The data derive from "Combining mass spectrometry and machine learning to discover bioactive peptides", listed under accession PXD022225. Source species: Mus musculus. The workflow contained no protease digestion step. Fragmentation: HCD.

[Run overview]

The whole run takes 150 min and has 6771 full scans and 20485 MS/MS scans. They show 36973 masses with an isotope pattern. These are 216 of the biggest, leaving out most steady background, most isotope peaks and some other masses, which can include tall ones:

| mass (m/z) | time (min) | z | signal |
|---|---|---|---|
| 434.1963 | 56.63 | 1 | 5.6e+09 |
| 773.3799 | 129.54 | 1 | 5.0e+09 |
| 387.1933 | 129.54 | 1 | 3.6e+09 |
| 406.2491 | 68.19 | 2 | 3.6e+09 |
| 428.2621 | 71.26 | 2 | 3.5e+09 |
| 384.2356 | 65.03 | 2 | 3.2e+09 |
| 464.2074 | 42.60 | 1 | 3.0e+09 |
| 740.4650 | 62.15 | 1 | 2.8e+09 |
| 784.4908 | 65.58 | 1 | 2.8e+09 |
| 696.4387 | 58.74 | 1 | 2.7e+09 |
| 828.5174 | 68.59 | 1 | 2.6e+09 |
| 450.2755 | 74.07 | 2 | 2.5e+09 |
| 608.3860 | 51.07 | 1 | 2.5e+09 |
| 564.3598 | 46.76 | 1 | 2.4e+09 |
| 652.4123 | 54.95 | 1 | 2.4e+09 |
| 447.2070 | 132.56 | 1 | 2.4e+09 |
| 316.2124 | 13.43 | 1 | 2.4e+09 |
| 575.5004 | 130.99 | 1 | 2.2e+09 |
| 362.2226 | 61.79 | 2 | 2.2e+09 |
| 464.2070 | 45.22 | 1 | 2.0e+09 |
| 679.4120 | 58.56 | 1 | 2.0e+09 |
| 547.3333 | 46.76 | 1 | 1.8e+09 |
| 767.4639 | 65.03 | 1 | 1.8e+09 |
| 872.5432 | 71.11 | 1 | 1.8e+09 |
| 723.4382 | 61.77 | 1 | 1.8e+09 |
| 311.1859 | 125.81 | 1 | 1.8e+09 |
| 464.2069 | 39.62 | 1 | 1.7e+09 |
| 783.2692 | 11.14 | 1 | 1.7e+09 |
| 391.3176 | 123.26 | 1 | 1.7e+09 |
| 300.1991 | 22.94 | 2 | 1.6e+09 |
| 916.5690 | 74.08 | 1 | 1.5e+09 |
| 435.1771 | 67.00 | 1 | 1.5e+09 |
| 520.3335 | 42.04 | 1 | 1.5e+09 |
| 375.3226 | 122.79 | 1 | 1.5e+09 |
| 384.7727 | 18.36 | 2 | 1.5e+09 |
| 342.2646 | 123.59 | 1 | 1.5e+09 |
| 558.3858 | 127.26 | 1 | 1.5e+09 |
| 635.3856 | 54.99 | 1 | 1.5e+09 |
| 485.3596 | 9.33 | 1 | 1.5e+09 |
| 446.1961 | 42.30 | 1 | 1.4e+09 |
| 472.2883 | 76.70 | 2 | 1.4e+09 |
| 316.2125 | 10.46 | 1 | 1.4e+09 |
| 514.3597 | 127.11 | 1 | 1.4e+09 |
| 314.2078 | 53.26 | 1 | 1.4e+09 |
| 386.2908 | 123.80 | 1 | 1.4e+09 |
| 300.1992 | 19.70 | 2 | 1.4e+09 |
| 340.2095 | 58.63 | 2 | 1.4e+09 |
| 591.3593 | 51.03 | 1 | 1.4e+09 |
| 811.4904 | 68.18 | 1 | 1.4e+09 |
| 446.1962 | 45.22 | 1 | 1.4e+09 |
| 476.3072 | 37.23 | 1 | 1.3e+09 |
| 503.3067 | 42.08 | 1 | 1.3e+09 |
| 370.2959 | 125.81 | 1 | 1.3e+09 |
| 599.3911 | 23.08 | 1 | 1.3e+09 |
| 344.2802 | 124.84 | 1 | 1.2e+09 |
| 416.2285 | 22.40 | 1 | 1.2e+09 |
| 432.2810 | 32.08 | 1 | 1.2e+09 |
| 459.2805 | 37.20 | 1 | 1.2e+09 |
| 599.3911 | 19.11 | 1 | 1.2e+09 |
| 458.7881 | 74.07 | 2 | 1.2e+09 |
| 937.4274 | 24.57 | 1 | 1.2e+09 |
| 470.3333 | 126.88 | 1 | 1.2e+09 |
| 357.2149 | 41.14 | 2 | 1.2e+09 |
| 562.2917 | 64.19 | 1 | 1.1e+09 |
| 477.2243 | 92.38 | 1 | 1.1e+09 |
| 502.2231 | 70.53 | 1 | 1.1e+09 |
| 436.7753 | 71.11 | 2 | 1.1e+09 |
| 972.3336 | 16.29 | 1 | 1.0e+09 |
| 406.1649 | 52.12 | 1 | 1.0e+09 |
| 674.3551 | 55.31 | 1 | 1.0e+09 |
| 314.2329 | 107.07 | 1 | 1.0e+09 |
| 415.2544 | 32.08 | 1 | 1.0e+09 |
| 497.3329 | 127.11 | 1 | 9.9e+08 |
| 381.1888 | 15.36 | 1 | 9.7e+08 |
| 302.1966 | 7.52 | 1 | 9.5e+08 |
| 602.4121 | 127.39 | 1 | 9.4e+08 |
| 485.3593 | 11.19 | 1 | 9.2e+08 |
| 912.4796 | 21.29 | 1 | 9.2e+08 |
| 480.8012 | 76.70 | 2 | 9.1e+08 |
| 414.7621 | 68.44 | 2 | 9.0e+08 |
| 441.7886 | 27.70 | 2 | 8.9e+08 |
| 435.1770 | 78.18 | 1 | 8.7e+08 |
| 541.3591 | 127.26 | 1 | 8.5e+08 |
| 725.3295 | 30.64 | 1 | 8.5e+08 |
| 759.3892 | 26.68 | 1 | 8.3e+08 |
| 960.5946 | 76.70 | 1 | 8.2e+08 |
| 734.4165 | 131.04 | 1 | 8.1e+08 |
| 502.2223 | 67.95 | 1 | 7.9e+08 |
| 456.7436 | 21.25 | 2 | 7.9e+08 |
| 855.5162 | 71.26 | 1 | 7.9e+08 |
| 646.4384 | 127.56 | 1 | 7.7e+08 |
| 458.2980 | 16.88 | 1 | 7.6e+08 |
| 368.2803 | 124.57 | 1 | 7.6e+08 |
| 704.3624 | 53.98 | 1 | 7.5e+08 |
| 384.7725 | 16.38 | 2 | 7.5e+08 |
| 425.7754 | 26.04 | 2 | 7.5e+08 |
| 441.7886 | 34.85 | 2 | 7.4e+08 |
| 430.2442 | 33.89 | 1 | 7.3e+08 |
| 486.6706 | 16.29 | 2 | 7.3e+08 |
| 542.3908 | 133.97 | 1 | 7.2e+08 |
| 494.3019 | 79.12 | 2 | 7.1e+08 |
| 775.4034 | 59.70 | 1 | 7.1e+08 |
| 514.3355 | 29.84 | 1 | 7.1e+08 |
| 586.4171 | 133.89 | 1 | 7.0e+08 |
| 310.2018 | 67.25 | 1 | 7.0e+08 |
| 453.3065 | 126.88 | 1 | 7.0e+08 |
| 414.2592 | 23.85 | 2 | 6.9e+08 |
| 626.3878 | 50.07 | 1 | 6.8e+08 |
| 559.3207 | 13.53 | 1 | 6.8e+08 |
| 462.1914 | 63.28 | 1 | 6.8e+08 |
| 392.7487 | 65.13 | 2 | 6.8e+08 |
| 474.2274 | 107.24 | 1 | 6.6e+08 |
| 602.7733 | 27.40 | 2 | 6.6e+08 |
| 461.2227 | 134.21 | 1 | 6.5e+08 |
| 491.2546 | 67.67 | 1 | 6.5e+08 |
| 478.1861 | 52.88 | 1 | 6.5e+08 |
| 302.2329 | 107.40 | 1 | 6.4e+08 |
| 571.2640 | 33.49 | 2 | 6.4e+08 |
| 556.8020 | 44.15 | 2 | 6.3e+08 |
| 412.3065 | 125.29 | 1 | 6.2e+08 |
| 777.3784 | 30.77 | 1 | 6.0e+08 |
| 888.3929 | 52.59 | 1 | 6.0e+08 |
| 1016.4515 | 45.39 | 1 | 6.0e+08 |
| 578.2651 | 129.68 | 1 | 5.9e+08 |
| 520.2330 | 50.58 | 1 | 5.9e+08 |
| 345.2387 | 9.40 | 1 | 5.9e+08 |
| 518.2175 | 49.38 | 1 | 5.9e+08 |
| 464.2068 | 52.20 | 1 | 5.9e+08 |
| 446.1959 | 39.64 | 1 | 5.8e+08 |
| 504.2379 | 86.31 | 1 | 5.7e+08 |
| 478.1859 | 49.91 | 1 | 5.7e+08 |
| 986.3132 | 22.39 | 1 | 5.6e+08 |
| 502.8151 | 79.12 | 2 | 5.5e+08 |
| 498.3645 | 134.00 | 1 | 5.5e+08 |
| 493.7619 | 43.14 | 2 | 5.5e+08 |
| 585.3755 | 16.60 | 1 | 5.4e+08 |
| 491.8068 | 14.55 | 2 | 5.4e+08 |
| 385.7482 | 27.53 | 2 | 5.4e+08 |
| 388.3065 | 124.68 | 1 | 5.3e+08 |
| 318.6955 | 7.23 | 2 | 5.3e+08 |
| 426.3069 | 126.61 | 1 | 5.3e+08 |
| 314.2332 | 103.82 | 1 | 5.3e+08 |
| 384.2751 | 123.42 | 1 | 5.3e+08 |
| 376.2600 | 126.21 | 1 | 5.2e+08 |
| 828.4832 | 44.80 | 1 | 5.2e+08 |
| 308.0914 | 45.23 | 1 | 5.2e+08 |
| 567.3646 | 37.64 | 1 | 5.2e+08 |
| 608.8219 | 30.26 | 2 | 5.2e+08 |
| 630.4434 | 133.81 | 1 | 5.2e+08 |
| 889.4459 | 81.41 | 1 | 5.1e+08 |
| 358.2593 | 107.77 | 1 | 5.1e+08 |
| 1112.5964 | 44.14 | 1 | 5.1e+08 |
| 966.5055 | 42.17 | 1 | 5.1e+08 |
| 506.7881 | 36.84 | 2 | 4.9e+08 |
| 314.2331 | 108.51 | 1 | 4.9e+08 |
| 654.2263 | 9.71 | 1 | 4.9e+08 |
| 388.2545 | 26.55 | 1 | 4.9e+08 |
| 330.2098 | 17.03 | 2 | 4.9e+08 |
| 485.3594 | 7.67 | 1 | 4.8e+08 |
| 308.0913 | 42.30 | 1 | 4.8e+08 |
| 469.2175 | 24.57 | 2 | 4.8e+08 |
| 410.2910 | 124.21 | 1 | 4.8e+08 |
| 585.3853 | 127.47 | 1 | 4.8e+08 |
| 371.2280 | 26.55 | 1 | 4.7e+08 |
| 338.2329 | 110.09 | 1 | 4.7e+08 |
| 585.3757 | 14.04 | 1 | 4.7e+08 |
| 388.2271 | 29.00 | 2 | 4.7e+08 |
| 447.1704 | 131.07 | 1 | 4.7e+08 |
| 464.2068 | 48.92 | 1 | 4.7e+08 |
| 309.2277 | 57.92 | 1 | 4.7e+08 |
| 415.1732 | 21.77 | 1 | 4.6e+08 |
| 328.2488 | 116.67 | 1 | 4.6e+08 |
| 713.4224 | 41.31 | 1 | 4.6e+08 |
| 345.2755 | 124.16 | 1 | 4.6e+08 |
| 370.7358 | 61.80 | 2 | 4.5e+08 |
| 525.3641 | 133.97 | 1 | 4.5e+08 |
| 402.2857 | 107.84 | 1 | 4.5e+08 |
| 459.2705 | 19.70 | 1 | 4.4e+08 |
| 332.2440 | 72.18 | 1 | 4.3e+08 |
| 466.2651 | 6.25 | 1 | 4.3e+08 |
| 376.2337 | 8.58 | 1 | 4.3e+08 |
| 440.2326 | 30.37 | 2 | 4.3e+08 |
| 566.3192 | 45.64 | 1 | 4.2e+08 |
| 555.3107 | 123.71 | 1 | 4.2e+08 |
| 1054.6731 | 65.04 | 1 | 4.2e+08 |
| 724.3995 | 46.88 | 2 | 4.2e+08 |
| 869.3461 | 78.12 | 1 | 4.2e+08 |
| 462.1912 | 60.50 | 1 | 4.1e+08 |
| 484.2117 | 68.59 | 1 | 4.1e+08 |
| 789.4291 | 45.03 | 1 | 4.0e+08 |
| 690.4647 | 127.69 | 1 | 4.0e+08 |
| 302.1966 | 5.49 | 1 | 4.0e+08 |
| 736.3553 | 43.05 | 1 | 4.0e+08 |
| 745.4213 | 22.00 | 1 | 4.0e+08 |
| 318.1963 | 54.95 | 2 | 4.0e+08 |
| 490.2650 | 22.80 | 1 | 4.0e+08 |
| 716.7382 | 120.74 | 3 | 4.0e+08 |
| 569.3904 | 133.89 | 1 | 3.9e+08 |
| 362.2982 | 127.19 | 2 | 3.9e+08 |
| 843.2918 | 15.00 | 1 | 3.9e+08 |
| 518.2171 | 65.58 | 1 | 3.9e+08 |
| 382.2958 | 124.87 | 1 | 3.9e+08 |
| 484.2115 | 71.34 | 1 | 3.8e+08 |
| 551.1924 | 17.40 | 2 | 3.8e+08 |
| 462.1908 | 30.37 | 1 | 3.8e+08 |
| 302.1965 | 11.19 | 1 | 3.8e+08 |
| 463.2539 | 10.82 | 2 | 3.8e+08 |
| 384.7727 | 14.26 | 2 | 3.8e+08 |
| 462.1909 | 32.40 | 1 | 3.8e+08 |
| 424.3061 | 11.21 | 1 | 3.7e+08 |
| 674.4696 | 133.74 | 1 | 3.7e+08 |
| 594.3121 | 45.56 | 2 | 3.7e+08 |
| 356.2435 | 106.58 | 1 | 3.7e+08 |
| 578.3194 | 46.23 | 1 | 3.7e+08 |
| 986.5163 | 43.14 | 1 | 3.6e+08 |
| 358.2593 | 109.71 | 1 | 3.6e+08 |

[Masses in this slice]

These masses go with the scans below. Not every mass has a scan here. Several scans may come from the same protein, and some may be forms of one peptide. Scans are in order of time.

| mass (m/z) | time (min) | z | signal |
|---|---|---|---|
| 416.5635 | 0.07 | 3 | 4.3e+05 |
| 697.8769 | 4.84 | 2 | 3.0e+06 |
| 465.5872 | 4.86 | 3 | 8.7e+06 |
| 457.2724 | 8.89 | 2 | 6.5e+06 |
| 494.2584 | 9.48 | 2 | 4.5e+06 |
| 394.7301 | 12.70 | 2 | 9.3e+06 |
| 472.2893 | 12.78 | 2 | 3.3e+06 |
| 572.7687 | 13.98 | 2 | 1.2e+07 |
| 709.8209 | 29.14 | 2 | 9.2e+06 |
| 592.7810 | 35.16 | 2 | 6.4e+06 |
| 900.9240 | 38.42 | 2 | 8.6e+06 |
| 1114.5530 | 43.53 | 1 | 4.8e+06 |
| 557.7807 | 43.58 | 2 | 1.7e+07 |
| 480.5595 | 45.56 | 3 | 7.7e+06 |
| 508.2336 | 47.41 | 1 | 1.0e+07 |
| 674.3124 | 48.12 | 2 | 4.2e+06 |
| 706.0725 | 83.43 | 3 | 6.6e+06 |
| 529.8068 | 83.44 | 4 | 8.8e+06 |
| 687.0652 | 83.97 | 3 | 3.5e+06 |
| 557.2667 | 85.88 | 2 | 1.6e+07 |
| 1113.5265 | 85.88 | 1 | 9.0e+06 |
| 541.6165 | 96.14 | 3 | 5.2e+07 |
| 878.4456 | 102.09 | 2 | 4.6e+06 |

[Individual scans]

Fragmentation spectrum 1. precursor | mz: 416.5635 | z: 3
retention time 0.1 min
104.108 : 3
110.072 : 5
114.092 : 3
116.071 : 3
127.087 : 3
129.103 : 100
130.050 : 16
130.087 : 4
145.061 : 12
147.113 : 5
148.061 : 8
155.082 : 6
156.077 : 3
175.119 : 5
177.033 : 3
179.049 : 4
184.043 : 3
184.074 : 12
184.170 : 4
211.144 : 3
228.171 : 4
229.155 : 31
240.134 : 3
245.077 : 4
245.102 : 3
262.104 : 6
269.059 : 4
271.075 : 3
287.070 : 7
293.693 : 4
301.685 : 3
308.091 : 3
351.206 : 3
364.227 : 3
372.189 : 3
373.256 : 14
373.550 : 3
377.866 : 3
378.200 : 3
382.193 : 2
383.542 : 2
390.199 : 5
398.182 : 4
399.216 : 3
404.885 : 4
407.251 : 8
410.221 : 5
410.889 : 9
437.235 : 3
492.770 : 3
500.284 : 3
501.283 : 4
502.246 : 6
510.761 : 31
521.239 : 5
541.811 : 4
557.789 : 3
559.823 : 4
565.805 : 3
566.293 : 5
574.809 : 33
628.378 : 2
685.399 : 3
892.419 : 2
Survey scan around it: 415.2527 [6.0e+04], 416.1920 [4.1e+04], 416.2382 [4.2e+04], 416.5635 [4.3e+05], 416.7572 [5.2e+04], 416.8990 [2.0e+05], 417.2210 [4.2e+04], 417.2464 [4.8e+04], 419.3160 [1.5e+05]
Identified fragments:
| m/z | ion |
|---|---|
| 148.061 | y1 +E |
| 262.104 | y2 +N |
| 390.199 | y3 +K |
| 521.239 | y4 +M |
| 382.193 | y6++ +NK |
| 892.419 | y7 +E |
| 510.761 | y8++ +K |
| 574.809 | y9++ +K |
| 383.542 | y9+++ |
| 228.171 | b2 +VK |
| 364.227 | b6++ |
| 130.050 | y1-H2O |
| 245.077 | y2-NH3 |
| 372.189 | y3-H2O |
| 502.246 | y8-NH3++ |
| 565.805 | y9-H2O++ |
| 566.293 | y9-NH3++ |
| 211.144 | b2-NH3 |
| 541.811 | b9-H2O++ |
| 410.889 | prec-NH3+++ |
| 500.284 | internal KKEN |
Leading candidate: VKKENKMKNE (prob. 0.99)
Source protein: UDP-glucuronosyltransferase 2B17 (Ugt2b17, P17717)

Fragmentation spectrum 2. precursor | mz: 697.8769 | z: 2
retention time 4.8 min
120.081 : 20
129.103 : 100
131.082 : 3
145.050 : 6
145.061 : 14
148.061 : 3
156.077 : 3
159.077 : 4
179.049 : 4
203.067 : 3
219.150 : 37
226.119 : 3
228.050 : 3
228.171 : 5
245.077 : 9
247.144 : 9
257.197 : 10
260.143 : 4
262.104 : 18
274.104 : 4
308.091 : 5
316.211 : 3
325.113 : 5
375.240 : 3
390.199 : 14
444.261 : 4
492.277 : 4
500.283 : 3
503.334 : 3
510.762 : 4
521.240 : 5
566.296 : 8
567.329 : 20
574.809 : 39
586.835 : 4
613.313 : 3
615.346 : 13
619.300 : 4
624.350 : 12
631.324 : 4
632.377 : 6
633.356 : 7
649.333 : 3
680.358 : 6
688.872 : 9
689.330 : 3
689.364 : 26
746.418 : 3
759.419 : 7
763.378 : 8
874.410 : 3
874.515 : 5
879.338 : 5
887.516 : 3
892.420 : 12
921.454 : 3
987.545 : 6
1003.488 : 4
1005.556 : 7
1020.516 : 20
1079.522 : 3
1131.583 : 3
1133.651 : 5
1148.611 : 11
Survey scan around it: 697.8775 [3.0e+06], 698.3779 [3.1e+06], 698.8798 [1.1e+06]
Relative to scan 1, the neutral mass is about 147.07 Da heavier. The peaks in common include scan 1's y1, y2, y3, y4, y7, y8++ and y9++. Moved by the same mass: that scan's b2 to 375.240 (b3 here).
Identified fragments:
| m/z | ion |
|---|---|
| 148.061 | y1 +E |
| 262.104 | y2 +N |
| 390.199 | y3 +K |
| 521.240 | y4 +M |
| 649.333 | y5 +K |
| 763.378 | y6 +N |
| 892.420 | y7 +E |
| 1020.516 | y8 +K |
| 510.762 | y8++ |
| 1148.611 | y9 +K |
| 574.809 | y9++ |
| 247.144 | b2 +FV |
| 375.240 | b3 +K |
| 503.334 | b4 +K |
| 632.377 | b5 +E |
| 746.418 | b6 +N |
| 874.515 | b7 +K |
| 1005.556 | b8 +M |
| 1133.651 | b9 +K |
| 567.329 | b9++ |
| 624.350 | b10++ +N |
| 245.077 | y2-NH3 |
| 631.324 | y5-H2O |
| 874.410 | y7-H2O |
| 1003.488 | y8-NH3 |
| 1131.583 | y9-NH3 |
| 566.296 | y9-NH3++ |
| 615.346 | b5-NH3 |
| 987.545 | b8-H2O |
| 219.150 | a2 |
| 688.872 | prec-H2O++ |
| 689.364 | prec-NH3++ |
| 228.171 | internal VK |
| 257.197 | internal KK |
| 260.143 | internal KM |
| 500.283 | internal KKEN |
| 120.081 | immonium F |
Leading candidate: FVKKENKMKNE (prob. 0.99)
Source protein: UDP-glucuronosyltransferase 2B17 (Ugt2b17, P17717)

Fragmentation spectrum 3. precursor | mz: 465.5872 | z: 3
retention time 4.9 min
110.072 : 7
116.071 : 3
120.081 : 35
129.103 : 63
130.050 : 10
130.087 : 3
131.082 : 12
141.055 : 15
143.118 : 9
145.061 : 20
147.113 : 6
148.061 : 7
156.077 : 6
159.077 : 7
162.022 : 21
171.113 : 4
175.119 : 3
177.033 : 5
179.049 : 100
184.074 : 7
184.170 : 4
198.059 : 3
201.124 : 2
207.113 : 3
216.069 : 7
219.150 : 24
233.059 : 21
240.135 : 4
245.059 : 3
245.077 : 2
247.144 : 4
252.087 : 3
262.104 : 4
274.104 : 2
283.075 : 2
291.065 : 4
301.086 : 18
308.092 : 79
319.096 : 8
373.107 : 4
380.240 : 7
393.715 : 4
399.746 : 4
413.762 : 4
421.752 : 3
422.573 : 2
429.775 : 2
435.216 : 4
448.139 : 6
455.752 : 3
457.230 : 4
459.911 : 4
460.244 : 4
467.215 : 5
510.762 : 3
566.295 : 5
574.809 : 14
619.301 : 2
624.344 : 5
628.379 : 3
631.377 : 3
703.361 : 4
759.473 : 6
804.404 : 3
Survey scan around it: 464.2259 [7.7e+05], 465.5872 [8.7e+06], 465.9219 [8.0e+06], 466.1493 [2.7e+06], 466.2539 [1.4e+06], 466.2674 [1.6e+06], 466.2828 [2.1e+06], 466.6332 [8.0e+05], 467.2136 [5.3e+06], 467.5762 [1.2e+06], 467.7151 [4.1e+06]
The same neutral mass as scan 2, at another charge and at about the same time. The peaks in common include scan 2's b2, y1, y2, y8++ and y9++.
Identified fragments:
| m/z | ion |
|---|---|
| 148.061 | y1 +E |
| 262.104 | y2 +N |
| 510.762 | y8++ |
| 574.809 | y9++ +K |
| 247.144 | b2 +FV |
| 130.050 | y1-H2O |
| 245.077 | y2-NH3 |
| 566.295 | y9-NH3++ |
| 219.150 | a2 |
| 459.911 | prec-NH3+++ |
| 120.081 | immonium F |
| 460.244 | prec-NH3+++ iso1 |
Leading candidate: FVKKENKMKNE (prob. 0.90)
Source protein: UDP-glucuronosyltransferase 2B17 (Ugt2b17, P17717)

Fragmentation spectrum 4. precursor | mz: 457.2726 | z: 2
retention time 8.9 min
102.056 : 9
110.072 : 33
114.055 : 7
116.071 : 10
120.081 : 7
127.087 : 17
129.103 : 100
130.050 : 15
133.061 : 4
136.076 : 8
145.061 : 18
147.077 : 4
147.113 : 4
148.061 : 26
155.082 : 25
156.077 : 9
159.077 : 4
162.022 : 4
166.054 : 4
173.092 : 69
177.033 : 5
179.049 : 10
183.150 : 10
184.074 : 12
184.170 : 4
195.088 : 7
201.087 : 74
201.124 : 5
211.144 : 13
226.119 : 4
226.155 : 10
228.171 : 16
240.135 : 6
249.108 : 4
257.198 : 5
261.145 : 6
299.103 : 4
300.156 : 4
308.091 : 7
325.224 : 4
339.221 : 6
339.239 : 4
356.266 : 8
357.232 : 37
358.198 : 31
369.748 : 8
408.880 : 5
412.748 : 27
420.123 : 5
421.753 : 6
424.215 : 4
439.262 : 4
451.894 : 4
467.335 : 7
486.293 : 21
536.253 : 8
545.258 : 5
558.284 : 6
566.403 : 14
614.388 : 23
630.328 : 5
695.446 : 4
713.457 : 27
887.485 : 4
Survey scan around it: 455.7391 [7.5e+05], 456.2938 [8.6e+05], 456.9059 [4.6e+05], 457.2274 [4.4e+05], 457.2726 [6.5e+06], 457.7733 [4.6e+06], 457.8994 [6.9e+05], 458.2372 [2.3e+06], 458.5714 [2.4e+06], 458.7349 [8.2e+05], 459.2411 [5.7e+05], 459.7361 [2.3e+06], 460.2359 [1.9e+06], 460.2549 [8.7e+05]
Identified fragments:
| m/z | ion |
|---|---|
| 148.061 | y1 +E |
| 261.145 | y2 +L |
| 358.198 | y3 +P |
| 486.293 | y4 +K |
| 614.388 | y5 +K |
| 713.457 | y6 +V |
| 357.232 | y6++ |
| 421.753 | y7++ +E |
| 201.087 | b2 +AE |
| 300.156 | b3 +V |
| 130.050 | y1-H2O |
| 695.446 | y6-H2O |
| 412.748 | y7-H2O++ |
| 173.092 | a2 |
| 183.150 | internal PL-CO |
| 211.144 | internal PL |
| 226.155 | internal KP |
| 228.171 | internal VK |
| 257.198 | internal KK |
| 339.239 | internal KPL |
| 356.266 | internal VKK |
| 467.335 | internal KKPL |
| 102.056 | immonium E |
Leading candidate: AEVKKPLE (prob. 0.99)
Source protein: Serpin H1 (Serpinh1, P19324)

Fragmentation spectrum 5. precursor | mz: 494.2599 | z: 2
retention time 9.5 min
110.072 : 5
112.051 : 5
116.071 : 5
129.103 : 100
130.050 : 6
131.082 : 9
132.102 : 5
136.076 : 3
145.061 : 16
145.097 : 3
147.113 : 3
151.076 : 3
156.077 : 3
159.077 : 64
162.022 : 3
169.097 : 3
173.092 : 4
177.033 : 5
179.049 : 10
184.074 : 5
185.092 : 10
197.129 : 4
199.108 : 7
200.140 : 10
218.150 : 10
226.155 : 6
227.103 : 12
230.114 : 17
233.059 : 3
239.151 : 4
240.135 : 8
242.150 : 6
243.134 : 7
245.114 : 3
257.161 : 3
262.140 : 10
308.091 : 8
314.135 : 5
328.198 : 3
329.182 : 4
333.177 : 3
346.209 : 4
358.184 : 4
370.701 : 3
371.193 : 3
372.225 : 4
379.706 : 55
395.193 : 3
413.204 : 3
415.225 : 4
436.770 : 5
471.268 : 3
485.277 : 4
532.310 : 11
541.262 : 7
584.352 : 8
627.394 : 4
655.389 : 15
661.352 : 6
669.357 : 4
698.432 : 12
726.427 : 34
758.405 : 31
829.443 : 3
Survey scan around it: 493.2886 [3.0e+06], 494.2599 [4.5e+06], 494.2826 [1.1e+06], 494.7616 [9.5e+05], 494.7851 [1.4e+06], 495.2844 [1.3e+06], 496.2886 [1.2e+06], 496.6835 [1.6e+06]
Identified fragments:
| m/z | ion |
|---|---|
| 218.150 | y2 +KA |
| 346.209 | y3 +Q |
| 532.310 | y5 +SV |
| 661.352 | y6 +E |
| 758.405 | y7 +P |
| 379.706 | y7++ |
| 829.443 | y8 +A |
| 415.225 | y8++ |
| 159.077 | b2 +TG |
| 230.114 | b3 +A |
| 200.140 | y2-H2O |
| 328.198 | y3-H2O |
| 329.182 | y3-NH3 |
| 370.701 | y7-H2O++ |
| 371.193 | y7-NH3++ |
| 131.082 | a2 |
| 314.135 | internal PES |
| 413.204 | internal PESV |
| 541.262 | internal PESVQ |
| 669.357 | internal PESVQK |
Leading candidate: TGAPESVQKA (prob. 0.99)
Source protein: Far upstream element-binding protein 2 (Khsrp, Q3U0V1)

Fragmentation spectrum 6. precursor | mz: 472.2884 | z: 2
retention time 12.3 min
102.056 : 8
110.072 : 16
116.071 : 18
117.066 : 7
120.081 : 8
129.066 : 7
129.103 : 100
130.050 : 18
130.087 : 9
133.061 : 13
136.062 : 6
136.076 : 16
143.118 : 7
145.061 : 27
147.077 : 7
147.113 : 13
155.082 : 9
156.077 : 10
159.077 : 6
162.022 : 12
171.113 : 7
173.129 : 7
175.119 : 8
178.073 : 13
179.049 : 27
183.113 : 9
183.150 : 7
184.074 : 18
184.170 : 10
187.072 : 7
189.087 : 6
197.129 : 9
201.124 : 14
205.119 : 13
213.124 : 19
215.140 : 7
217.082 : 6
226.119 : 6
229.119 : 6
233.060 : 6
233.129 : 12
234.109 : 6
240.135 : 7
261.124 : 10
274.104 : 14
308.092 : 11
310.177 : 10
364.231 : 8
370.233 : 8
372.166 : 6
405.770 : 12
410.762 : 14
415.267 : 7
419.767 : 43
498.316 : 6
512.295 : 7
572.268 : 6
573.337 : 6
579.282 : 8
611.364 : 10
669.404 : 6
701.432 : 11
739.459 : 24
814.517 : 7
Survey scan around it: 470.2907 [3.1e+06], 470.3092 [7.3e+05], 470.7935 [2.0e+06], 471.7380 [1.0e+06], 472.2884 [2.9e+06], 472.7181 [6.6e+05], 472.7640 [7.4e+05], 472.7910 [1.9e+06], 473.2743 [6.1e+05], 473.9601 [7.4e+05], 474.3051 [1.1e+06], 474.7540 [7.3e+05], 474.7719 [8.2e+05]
Identified fragments:
| m/z | ion |
|---|---|
| 205.119 | y2 +VS |
| 129.066 | b2 +AG |
| 512.295 | b5 +LNR |
| 611.364 | b6 +V |
| 739.459 | b7 +K |
| 370.233 | b7++ |
| 419.767 | b8++ +V |
| 410.762 | b8-H2O++ |
Leading candidate: AGLNRVKVS (prob. 0.98)
Source protein: Guanine nucleotide-binding protein G(I)/G(S)/G(O) subunit gamma-5 (Gng5, Q80SZ7)

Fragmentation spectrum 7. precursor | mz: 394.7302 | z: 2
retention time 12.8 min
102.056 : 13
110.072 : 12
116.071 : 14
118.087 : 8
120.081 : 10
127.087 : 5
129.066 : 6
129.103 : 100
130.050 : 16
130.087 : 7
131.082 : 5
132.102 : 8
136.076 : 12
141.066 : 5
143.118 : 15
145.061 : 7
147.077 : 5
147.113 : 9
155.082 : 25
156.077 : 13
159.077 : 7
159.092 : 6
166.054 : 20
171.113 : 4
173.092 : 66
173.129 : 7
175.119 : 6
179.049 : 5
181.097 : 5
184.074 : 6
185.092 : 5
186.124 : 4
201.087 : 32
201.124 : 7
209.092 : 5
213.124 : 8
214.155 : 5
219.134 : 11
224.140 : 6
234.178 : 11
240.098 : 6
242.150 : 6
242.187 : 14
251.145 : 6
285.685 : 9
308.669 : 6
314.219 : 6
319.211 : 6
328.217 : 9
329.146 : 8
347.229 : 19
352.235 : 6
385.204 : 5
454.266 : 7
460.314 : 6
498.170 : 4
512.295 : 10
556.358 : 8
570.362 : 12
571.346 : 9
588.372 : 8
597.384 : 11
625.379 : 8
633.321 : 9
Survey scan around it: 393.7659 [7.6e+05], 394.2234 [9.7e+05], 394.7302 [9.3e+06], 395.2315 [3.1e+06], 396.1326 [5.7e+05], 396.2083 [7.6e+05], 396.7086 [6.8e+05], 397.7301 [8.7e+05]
Identified fragments:
| m/z | ion |
|---|---|
| 118.087 | y1 +V |
| 219.134 | y2 +T |
| 347.229 | y3 +K |
| 460.314 | y4 +L |
| 588.372 | y5 +Q |
| 201.087 | b2 +AE |
| 329.146 | b3 +Q |
| 201.124 | y2-H2O |
| 570.362 | y5-H2O |
| 571.346 | y5-NH3 |
| 285.685 | y5-H2O++ |
| 173.092 | a2 |
| 102.056 | immonium E |
Leading candidate: AEQLKTV (prob. 0.90)

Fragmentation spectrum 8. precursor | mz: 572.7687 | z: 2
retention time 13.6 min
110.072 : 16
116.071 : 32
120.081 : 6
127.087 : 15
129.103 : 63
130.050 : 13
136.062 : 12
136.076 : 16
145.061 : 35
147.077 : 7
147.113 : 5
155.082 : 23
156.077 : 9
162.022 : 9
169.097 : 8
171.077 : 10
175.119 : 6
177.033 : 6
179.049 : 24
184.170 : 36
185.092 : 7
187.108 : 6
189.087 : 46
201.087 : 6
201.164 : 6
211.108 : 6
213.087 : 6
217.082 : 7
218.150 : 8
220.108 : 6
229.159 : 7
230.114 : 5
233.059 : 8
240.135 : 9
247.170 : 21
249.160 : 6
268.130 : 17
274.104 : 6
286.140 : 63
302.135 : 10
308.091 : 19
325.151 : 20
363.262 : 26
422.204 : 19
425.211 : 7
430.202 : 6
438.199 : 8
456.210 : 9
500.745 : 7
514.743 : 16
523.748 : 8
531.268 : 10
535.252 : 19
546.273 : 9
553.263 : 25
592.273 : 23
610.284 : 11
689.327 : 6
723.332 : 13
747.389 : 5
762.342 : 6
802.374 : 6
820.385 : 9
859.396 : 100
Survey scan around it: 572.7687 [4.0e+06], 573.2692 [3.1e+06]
Identified fragments:
| m/z | ion |
|---|---|
| 147.077 | y1 +Q |
| 456.210 | y4 +PDP |
| 553.263 | y5 +P |
| 610.284 | y6 +G |
| 535.252 | b4 |
| 592.273 | b5 +G |
| 689.327 | b6 +P |
| 130.050 | y1-NH3 |
| 438.199 | y4-H2O |
| 136.076 | immonium Y |
Leading candidate: KDYQGPPDPQ (prob. 0.75)
Source protein: Myomesin-3 (Myom3, A2ABU4), if the peptide is right

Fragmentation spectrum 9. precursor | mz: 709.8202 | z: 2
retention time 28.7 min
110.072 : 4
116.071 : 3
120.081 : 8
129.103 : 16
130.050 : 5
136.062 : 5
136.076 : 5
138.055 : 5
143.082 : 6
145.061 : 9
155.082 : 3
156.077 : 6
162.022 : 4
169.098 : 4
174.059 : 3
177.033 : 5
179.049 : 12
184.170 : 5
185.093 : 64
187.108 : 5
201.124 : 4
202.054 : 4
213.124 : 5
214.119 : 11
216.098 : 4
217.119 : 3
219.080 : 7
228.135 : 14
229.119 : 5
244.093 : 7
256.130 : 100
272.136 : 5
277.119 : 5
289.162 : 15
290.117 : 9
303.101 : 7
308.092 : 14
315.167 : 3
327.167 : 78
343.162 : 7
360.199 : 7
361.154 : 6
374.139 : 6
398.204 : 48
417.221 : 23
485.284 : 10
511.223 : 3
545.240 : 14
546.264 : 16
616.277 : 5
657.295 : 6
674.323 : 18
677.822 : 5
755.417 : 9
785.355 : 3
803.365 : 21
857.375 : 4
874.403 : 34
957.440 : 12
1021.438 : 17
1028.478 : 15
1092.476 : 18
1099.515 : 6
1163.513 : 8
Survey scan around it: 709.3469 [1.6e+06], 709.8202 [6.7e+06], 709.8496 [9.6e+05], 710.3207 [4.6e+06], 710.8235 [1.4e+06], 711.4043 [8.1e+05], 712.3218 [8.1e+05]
Identified fragments:
| m/z | ion |
|---|---|
| 289.162 | y2 +RN |
| 360.199 | y3 +A |
| 417.221 | y4 +G |
| 546.264 | y5 +E |
| 674.323 | y6 +Q |
| 803.365 | y7 +E |
| 874.403 | y8 +A |
| 1021.438 | y9 +M[Oxidation] |
| 511.223 | y9++ |
| 1092.476 | y10 +A |
| 1163.513 | y11 +A |
| 185.093 | b2 +[Acetyl]-AA |
| 256.130 | b3 +A |
| 327.167 | b4 +A |
| 398.204 | b5 +A |
| 545.240 | b6 +M[Oxidation] |
| 616.277 | b7 +A |
| 272.136 | y2-NH3 |
| 657.295 | y6-NH3 |
| 785.355 | y7-H2O |
| 857.375 | y8-NH3 |
| 957.440 | y9-CH4SO |
| 1028.478 | y10-CH4SO |
| 1099.515 | y11-CH4SO |
| 228.135 | a3 |
| 677.822 | prec-CH4SO++ |
| 143.082 | internal AA |
| 214.119 | internal AAA |
| 219.080 | internal AM[Oxidation] |
| 290.117 | internal AAM[Oxidation] |
| 361.154 | internal AAAM[Oxidation] |
Leading candidate: [Acetyl]-AAAAAM[Oxidation]AEQEGARN (prob. 0.99)
Source protein: Golgi to ER traffic protein 4 homolog (Get4, Q9D1H7)

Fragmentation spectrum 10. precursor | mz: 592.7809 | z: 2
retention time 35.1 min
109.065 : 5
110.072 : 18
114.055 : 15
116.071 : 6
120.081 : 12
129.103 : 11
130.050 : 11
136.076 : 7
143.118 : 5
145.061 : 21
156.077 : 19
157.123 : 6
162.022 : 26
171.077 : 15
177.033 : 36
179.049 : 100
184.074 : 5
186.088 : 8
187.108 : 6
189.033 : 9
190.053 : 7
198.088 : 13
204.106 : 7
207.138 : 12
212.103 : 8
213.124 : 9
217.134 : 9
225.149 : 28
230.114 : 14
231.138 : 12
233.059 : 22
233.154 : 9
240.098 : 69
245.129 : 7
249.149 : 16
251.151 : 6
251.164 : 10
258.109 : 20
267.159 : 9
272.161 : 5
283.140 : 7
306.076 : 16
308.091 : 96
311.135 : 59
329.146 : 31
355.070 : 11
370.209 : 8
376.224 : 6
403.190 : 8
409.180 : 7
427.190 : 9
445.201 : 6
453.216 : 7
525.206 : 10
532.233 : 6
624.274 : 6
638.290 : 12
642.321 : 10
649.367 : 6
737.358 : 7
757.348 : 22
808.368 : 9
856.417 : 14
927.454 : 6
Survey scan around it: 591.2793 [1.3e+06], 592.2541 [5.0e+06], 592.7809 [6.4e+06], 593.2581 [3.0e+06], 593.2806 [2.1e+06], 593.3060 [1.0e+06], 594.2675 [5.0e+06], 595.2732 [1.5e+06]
Identified fragments:
| m/z | ion |
|---|---|
| 370.209 | y3 +HLT |
| 642.321 | y6 +SAN |
| 757.348 | y7 +D |
| 856.417 | y8 +V |
| 927.454 | y9 +A |
| 114.055 | b1 +[Acetyl]-A |
| 171.077 | b2 +G |
| 258.109 | b3 +S |
| 329.146 | b4 +A |
| 240.098 | b3-H2O |
| 311.135 | b4-H2O |
| 230.114 | a3 |
| 110.072 | immonium H |
Leading candidate: [Acetyl]-AGSAVDSANHLT (prob. 0.99)
Source protein: Tyrosine-protein kinase SYK (Syk, P48025)

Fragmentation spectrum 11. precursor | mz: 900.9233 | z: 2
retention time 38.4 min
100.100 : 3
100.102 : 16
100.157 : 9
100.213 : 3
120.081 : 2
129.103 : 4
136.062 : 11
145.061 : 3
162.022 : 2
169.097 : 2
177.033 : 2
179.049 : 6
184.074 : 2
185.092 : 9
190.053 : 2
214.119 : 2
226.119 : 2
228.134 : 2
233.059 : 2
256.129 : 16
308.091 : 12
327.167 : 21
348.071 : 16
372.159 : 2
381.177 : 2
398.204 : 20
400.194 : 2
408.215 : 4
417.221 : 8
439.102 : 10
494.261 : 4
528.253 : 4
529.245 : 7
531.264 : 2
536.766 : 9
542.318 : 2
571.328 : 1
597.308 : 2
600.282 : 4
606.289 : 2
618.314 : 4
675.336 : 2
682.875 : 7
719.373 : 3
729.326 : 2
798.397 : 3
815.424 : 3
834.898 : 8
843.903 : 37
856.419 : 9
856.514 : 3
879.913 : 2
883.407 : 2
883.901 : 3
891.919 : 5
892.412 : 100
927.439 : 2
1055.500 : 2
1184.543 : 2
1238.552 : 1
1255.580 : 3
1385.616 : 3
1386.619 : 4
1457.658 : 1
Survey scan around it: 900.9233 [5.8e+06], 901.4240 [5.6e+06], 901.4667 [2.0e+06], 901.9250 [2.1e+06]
Relative to scan 9, this peptide measures about 382.21 Da heavier. Recurring here: that scan's b2, b3, b4, b5 and y4.
Identified fragments:
| m/z | ion |
|---|---|
| 417.221 | y4 |
| 531.264 | y5 +N |
| 815.424 | y8 +GAR |
| 536.766 | y10++ +QE |
| 185.092 | b2 +[Acetyl]-AA |
| 256.129 | b3 +A |
| 327.167 | b4 +A |
| 398.204 | b5 +A |
| 529.245 | b6 +M |
| 600.282 | b7 +A |
| 729.326 | b8 +E |
| 834.898 | b17++ |
| 400.194 | y4-NH3 |
| 798.397 | y8-NH3 |
| 927.439 | y9-NH3 |
| 1055.500 | y10-NH3 |
| 528.253 | y10-NH3++ |
| 1184.543 | y11-NH3 |
| 1255.580 | y12-NH3 |
| 1386.619 | y13-NH3 |
| 1457.658 | y14-NH3 |
| 228.134 | a3 |
| 891.919 | prec-H2O++ |
| 892.412 | prec-NH3++ |
| 214.119 | internal AAA |
Leading candidate: [Acetyl]-AAAAAMAEQEGARNGARN (prob. 0.99)
Source protein: Golgi to ER traffic protein 4 homolog (Get4, Q9D1H7)

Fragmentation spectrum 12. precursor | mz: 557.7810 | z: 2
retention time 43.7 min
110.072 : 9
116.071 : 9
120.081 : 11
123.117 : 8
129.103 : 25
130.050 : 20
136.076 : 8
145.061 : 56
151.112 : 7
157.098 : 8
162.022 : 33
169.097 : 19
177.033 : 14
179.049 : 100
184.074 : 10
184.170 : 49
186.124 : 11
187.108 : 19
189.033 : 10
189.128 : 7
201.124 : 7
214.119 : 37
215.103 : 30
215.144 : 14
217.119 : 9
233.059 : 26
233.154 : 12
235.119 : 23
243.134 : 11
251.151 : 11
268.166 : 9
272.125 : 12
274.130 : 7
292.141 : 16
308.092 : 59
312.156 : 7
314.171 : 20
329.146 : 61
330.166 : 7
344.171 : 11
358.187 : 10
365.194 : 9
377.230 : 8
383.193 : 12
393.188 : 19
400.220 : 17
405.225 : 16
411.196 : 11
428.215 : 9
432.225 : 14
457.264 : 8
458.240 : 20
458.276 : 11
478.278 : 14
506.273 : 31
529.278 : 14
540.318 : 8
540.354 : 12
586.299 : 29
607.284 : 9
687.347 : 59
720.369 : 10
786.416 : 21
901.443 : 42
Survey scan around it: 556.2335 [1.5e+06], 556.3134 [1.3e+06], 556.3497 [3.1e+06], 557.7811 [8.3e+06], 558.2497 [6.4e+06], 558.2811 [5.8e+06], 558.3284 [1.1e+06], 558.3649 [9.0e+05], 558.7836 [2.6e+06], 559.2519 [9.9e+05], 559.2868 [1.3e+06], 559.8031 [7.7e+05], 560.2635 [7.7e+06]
Identified fragments:
| m/z | ion |
|---|---|
| 432.225 | y3 +HLY |
| 529.278 | y4 +P |
| 586.299 | y5 +G |
| 687.347 | y6 +T |
| 786.416 | y7 +V |
| 901.443 | y8 +D |
| 214.119 | b3 +GGV |
| 329.146 | b4 +D |
| 428.215 | b5 +V |
| 458.240 | b10-H2O++ |
| 186.124 | a3 |
| 400.220 | a5 |
| 272.125 | internal GVD |
| 292.141 | internal GPH |
| 314.171 | internal VDV |
| 393.188 | internal TGPH |
| 405.225 | internal GPHL |
| 110.072 | immonium H |
| 136.076 | immonium Y |
Leading candidate: GGVDVTGPHLY (prob. 0.99)
Source protein: Proteasome subunit beta type-7 (Psmb7, P70195)

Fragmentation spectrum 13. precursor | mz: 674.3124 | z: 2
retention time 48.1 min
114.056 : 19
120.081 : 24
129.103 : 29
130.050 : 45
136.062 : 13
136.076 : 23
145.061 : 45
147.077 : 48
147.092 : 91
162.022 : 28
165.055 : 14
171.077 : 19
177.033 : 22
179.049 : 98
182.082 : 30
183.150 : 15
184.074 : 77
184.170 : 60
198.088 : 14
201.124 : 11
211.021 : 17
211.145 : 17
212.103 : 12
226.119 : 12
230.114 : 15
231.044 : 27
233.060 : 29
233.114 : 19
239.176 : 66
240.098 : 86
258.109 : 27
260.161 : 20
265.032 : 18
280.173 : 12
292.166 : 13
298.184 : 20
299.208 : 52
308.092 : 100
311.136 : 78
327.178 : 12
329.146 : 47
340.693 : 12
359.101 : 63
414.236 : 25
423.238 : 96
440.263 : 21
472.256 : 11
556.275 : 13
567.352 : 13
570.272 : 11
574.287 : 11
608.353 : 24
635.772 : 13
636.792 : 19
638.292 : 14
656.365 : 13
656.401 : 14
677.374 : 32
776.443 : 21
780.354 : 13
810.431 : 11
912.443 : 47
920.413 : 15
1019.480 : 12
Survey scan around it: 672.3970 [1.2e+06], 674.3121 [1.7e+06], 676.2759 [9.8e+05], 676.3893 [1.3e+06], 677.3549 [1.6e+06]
Against scan 10, the neutral mass is about 163.06 Da heavier. Shared peaks include that scan's b1, b2, b3 and b4. Moved by the same mass: scan 10's y7 to 920.413 (y8 here), y8 to 1019.480 (y9 here).
Identified fragments:
| m/z | ion |
|---|---|
| 182.082 | y1 +Y |
| 920.413 | y8 |
| 1019.480 | y9 +V |
| 114.056 | b1 +[Acetyl]-A |
| 171.077 | b2 +G |
| 258.109 | b3 +S |
| 329.146 | b4 +A |
| 240.098 | b3-H2O |
| 311.136 | b4-H2O |
| 230.114 | a3 |
| 136.076 | immonium Y |
Leading candidate: [Acetyl]-AGSAVDSANHLTY (prob. 0.99)
Source protein: Tyrosine-protein kinase SYK (Syk, P48025)

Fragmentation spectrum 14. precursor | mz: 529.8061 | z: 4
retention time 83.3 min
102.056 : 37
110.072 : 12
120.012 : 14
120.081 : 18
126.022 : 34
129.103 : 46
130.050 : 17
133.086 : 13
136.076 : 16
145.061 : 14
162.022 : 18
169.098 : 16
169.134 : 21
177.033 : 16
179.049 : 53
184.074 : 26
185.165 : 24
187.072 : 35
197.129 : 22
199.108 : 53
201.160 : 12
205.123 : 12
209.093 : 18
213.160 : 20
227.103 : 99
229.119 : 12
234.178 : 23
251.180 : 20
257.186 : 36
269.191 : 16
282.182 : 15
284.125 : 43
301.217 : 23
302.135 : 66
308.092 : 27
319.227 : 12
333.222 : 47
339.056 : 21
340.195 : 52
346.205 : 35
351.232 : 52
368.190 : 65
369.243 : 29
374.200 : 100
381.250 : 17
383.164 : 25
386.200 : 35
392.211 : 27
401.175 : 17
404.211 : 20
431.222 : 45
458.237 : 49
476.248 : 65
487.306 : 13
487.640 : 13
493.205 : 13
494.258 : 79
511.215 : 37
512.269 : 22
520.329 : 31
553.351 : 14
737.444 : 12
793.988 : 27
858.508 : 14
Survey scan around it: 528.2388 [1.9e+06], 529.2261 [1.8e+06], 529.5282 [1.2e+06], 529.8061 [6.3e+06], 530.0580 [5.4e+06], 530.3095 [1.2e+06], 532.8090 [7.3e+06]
Identified fragments:
| m/z | ion |
|---|---|
| 302.135 | y3 +PEG |
| 197.129 | b2 +VP |
| 381.250 | b4 +AL |
| 737.444 | b14++ |
| 793.988 | b15++ +I |
| 187.072 | y2-H2O |
| 284.125 | y3-H2O |
| 169.134 | a2 |
| 102.056 | immonium E |
| 110.072 | immonium H |
Leading candidate: VPALVHKDTVVKSVIVEPEG (prob. 0.90)
Source protein: Pregnancy zone protein (Pzp, Q61838)

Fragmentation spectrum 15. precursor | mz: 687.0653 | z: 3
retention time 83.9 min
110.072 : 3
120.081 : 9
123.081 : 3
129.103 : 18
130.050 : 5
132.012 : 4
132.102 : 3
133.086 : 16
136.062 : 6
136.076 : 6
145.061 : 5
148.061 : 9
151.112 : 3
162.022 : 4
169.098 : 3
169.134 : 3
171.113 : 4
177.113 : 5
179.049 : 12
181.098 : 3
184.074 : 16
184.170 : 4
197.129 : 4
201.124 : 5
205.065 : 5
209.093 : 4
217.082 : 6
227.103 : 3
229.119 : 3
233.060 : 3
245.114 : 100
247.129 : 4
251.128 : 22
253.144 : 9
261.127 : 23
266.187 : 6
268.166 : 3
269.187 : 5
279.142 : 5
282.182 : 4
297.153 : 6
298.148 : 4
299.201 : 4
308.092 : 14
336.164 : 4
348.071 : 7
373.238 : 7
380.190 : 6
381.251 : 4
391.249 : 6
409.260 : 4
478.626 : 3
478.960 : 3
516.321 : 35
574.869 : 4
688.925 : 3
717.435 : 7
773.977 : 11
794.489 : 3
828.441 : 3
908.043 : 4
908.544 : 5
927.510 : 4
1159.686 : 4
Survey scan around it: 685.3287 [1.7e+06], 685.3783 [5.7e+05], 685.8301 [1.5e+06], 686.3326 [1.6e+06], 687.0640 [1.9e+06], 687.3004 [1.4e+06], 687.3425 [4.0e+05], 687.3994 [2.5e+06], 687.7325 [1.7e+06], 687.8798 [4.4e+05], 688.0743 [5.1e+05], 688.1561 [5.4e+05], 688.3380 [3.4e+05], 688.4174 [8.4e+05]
Compared with scan 14, the neutral mass is about 57.02 Da lighter. Shared peaks include that scan's b2 and b4. Moved by the same mass: that scan's y3 to 245.114 (y2 here).
Identified fragments:
| m/z | ion |
|---|---|
| 148.061 | y1 +E |
| 245.114 | y2 +P |
| 197.129 | b2 +VP |
| 268.166 | b3 +A |
| 381.251 | b4 +L |
| 373.238 | b7++ +VHK |
| 1159.686 | b11 |
| 908.043 | b17++ |
| 130.050 | y1-H2O |
| 227.103 | y2-H2O |
| 169.134 | a2 |
| 282.182 | internal PAL |
| 110.072 | immonium H |
| 908.544 | b17++ iso1 |
Leading candidate: VPALVHKDTVVKSVIVEPE (prob. 0.90)
Source protein: Pregnancy zone protein (Pzp, Q61838)

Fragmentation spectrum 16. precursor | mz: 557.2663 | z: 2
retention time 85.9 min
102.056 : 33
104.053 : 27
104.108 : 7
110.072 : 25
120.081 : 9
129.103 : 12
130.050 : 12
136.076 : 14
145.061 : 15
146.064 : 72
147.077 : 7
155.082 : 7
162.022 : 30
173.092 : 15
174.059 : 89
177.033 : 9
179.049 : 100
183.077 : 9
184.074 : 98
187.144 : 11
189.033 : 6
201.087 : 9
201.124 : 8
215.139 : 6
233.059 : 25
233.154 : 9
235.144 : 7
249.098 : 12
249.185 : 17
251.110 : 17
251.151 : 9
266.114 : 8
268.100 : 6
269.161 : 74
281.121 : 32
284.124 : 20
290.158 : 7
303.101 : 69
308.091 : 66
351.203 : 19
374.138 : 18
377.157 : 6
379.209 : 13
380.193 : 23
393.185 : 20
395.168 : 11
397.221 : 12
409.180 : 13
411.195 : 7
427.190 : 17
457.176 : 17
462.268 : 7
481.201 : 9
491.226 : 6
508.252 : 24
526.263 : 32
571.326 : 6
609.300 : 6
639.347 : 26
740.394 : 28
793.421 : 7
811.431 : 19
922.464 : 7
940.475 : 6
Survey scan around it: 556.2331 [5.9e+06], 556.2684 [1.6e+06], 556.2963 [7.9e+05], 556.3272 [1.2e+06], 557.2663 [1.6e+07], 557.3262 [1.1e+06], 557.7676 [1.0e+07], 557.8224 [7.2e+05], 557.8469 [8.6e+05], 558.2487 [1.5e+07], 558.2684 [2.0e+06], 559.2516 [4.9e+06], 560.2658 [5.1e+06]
Identified fragments:
| m/z | ion |
|---|---|
| 269.161 | y2 +HL |
| 397.221 | y3 +Q |
| 526.263 | y4 +E |
| 639.347 | y5 +L |
| 740.394 | y6 +T |
| 811.431 | y7 +A |
| 940.475 | y8 +E |
| 174.059 | b1 +[Acetyl]-M |
| 303.101 | b2 +E |
| 374.138 | b3 +A |
| 251.151 | y2-H2O |
| 379.209 | y3-H2O |
| 380.193 | y3-NH3 |
| 508.252 | y4-H2O |
| 793.421 | y7-H2O |
| 922.464 | y8-H2O |
| 457.176 | b4-H2O |
| 146.064 | a1 |
| 155.082 | internal AT-H2O |
| 173.092 | internal AT |
| 183.077 | internal EA-H2O |
| 187.144 | internal TL-CO |
| 201.087 | internal EA |
| 215.139 | internal TL |
| 377.157 | internal EQH-H2O |
| 395.168 | internal EQH |
| 102.056 | immonium E |
| 104.053 | immonium M |
| 110.072 | immonium H |
Leading candidate: [Acetyl]-MEATLEQHL (prob. 0.99)
Source protein: Ragulator complex protein LAMTOR5 (Lamtor5, Q9D1L9)

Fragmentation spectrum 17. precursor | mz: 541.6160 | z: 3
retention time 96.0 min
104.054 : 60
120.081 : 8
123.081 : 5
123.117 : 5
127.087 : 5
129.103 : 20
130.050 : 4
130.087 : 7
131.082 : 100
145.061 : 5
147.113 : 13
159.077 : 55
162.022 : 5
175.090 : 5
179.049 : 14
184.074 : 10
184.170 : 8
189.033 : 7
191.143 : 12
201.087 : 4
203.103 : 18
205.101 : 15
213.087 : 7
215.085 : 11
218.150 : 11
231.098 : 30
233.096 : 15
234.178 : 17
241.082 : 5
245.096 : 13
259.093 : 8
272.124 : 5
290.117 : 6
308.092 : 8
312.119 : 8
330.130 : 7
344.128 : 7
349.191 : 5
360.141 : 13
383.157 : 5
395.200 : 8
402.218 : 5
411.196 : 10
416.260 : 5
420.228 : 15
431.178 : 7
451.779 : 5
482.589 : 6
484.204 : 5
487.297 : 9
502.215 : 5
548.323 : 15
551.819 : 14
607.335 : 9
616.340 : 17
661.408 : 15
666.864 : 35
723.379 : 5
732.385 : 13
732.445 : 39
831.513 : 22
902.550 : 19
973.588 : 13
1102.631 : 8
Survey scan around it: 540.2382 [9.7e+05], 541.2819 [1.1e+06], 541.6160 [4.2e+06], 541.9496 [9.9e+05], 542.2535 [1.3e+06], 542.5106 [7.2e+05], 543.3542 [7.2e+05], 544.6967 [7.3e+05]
Identified fragments: none
Leading candidate: no peptide assigned

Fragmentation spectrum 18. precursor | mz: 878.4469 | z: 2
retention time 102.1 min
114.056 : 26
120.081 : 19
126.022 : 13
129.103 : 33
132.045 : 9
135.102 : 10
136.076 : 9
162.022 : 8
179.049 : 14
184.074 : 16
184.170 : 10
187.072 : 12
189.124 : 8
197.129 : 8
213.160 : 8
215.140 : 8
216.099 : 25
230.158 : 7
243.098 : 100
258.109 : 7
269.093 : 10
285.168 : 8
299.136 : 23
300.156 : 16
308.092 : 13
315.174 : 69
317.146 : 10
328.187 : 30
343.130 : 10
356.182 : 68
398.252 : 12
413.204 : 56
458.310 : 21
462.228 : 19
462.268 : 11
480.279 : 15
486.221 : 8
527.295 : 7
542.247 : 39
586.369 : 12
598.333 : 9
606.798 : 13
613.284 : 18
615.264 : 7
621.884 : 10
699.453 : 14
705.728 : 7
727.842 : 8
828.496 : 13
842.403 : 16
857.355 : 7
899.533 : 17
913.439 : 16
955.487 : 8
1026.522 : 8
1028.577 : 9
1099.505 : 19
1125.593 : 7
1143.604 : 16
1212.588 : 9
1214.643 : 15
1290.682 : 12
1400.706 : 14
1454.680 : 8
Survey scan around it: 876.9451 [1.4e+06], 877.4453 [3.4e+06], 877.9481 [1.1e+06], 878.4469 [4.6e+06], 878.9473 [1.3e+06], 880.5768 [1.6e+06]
Identified fragments:
| m/z | ion |
|---|---|
| 189.124 | y2 +VA |
| 458.310 | y4 +RL |
| 586.369 | y5 +Q |
| 699.453 | y6 +L |
| 828.496 | y7 +E |
| 899.533 | y8 +A |
| 1028.577 | y9 +E |
| 1143.604 | y10 +D |
| 1214.643 | y11 +A |
| 1400.706 | y13 +GE |
| 114.056 | b1 +[Acetyl]-A |
| 243.098 | b2 +E |
| 356.182 | b3 +L |
| 413.204 | b4 +G |
| 542.247 | b5 +E |
| 613.284 | b6 +A |
| 857.355 | b8 +DE |
| 1454.680 | b13 |
| 727.842 | b13++ |
| 1125.593 | y10-H2O |
| 328.187 | a3 |
| 187.072 | internal GE |
| 213.160 | internal LV |
| 258.109 | internal GEA |
| 285.168 | internal QR |
| 300.156 | internal ELG |
| 398.252 | internal LQR |
| 527.295 | internal ELQR |
Leading candidate: [Acetyl]-AELGEADEAELQRLVA (prob. 0.99)
Source protein: Mitochondrial import inner membrane translocase subunit Tim8 B (Timm8b, P62077)

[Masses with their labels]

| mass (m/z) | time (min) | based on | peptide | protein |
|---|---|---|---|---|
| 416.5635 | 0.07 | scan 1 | VKKENKMKNE | Ugt2b17 |
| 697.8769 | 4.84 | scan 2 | FVKKENKMKNE | Ugt2b17 |
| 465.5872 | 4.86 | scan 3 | FVKKENKMKNE | Ugt2b17 |
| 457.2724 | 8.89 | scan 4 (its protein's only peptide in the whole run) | AEVKKPLE | Serpinh1 (rests on one peptide) |
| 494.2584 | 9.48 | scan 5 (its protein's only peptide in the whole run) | TGAPESVQKA | Khsrp (rests on one peptide) |
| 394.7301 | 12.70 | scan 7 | AEQLKTV | - |
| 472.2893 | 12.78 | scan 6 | AGLNRVKVS | Gng5 |
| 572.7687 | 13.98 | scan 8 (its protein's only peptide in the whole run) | KDYQGPPDPQ (uncertain) | Myom3, if the peptide is right (rests on one peptide) |
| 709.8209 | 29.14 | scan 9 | [Acetyl]-AAAAAM[Oxidation]AEQEGARN | Get4 |
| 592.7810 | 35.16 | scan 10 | [Acetyl]-AGSAVDSANHLT | Syk |
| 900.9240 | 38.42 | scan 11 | [Acetyl]-AAAAAMAEQEGARNGARN | Get4 |
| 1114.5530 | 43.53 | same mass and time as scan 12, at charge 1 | GGVDVTGPHLY | Psmb7 |
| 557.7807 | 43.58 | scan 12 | GGVDVTGPHLY | Psmb7 |
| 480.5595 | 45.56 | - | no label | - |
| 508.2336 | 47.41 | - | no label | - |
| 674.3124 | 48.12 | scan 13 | [Acetyl]-AGSAVDSANHLTY | Syk |
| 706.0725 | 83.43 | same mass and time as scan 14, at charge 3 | VPALVHKDTVVKSVIVEPEG | Pzp |
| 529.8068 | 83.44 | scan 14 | VPALVHKDTVVKSVIVEPEG | Pzp |
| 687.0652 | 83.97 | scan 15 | VPALVHKDTVVKSVIVEPE | Pzp |
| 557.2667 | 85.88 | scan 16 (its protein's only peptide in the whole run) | [Acetyl]-MEATLEQHL | Lamtor5 (rests on one peptide) |
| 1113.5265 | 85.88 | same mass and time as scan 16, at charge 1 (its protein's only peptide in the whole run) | [Acetyl]-MEATLEQHL | Lamtor5 (rests on one peptide) |
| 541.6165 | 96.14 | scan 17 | no label | - |
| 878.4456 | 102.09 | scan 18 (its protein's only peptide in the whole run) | [Acetyl]-AELGEADEAELQRLVA | Timm8b (rests on one peptide) |

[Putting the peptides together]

- Scans 1, 2 and 3: 2 peptides of UDP-glucuronosyltransferase 2B17 (Ugt2b17, P17717). These scans cover residues 520-530 of its 530 residues.
- Scans 9 and 11: 2 peptides of Golgi to ER traffic protein 4 homolog (Get4, Q9D1H7). These scans cover residues 2-19 of its 327 residues.
- Scans 10 and 13: 2 peptides of Tyrosine-protein kinase SYK (Syk, P48025). These scans cover residues 2-14 of its 629 residues.
- Scans 14 and 15: 2 peptides of Pregnancy zone protein (Pzp, Q61838). These scans cover residues 902-921 of its 1495 residues.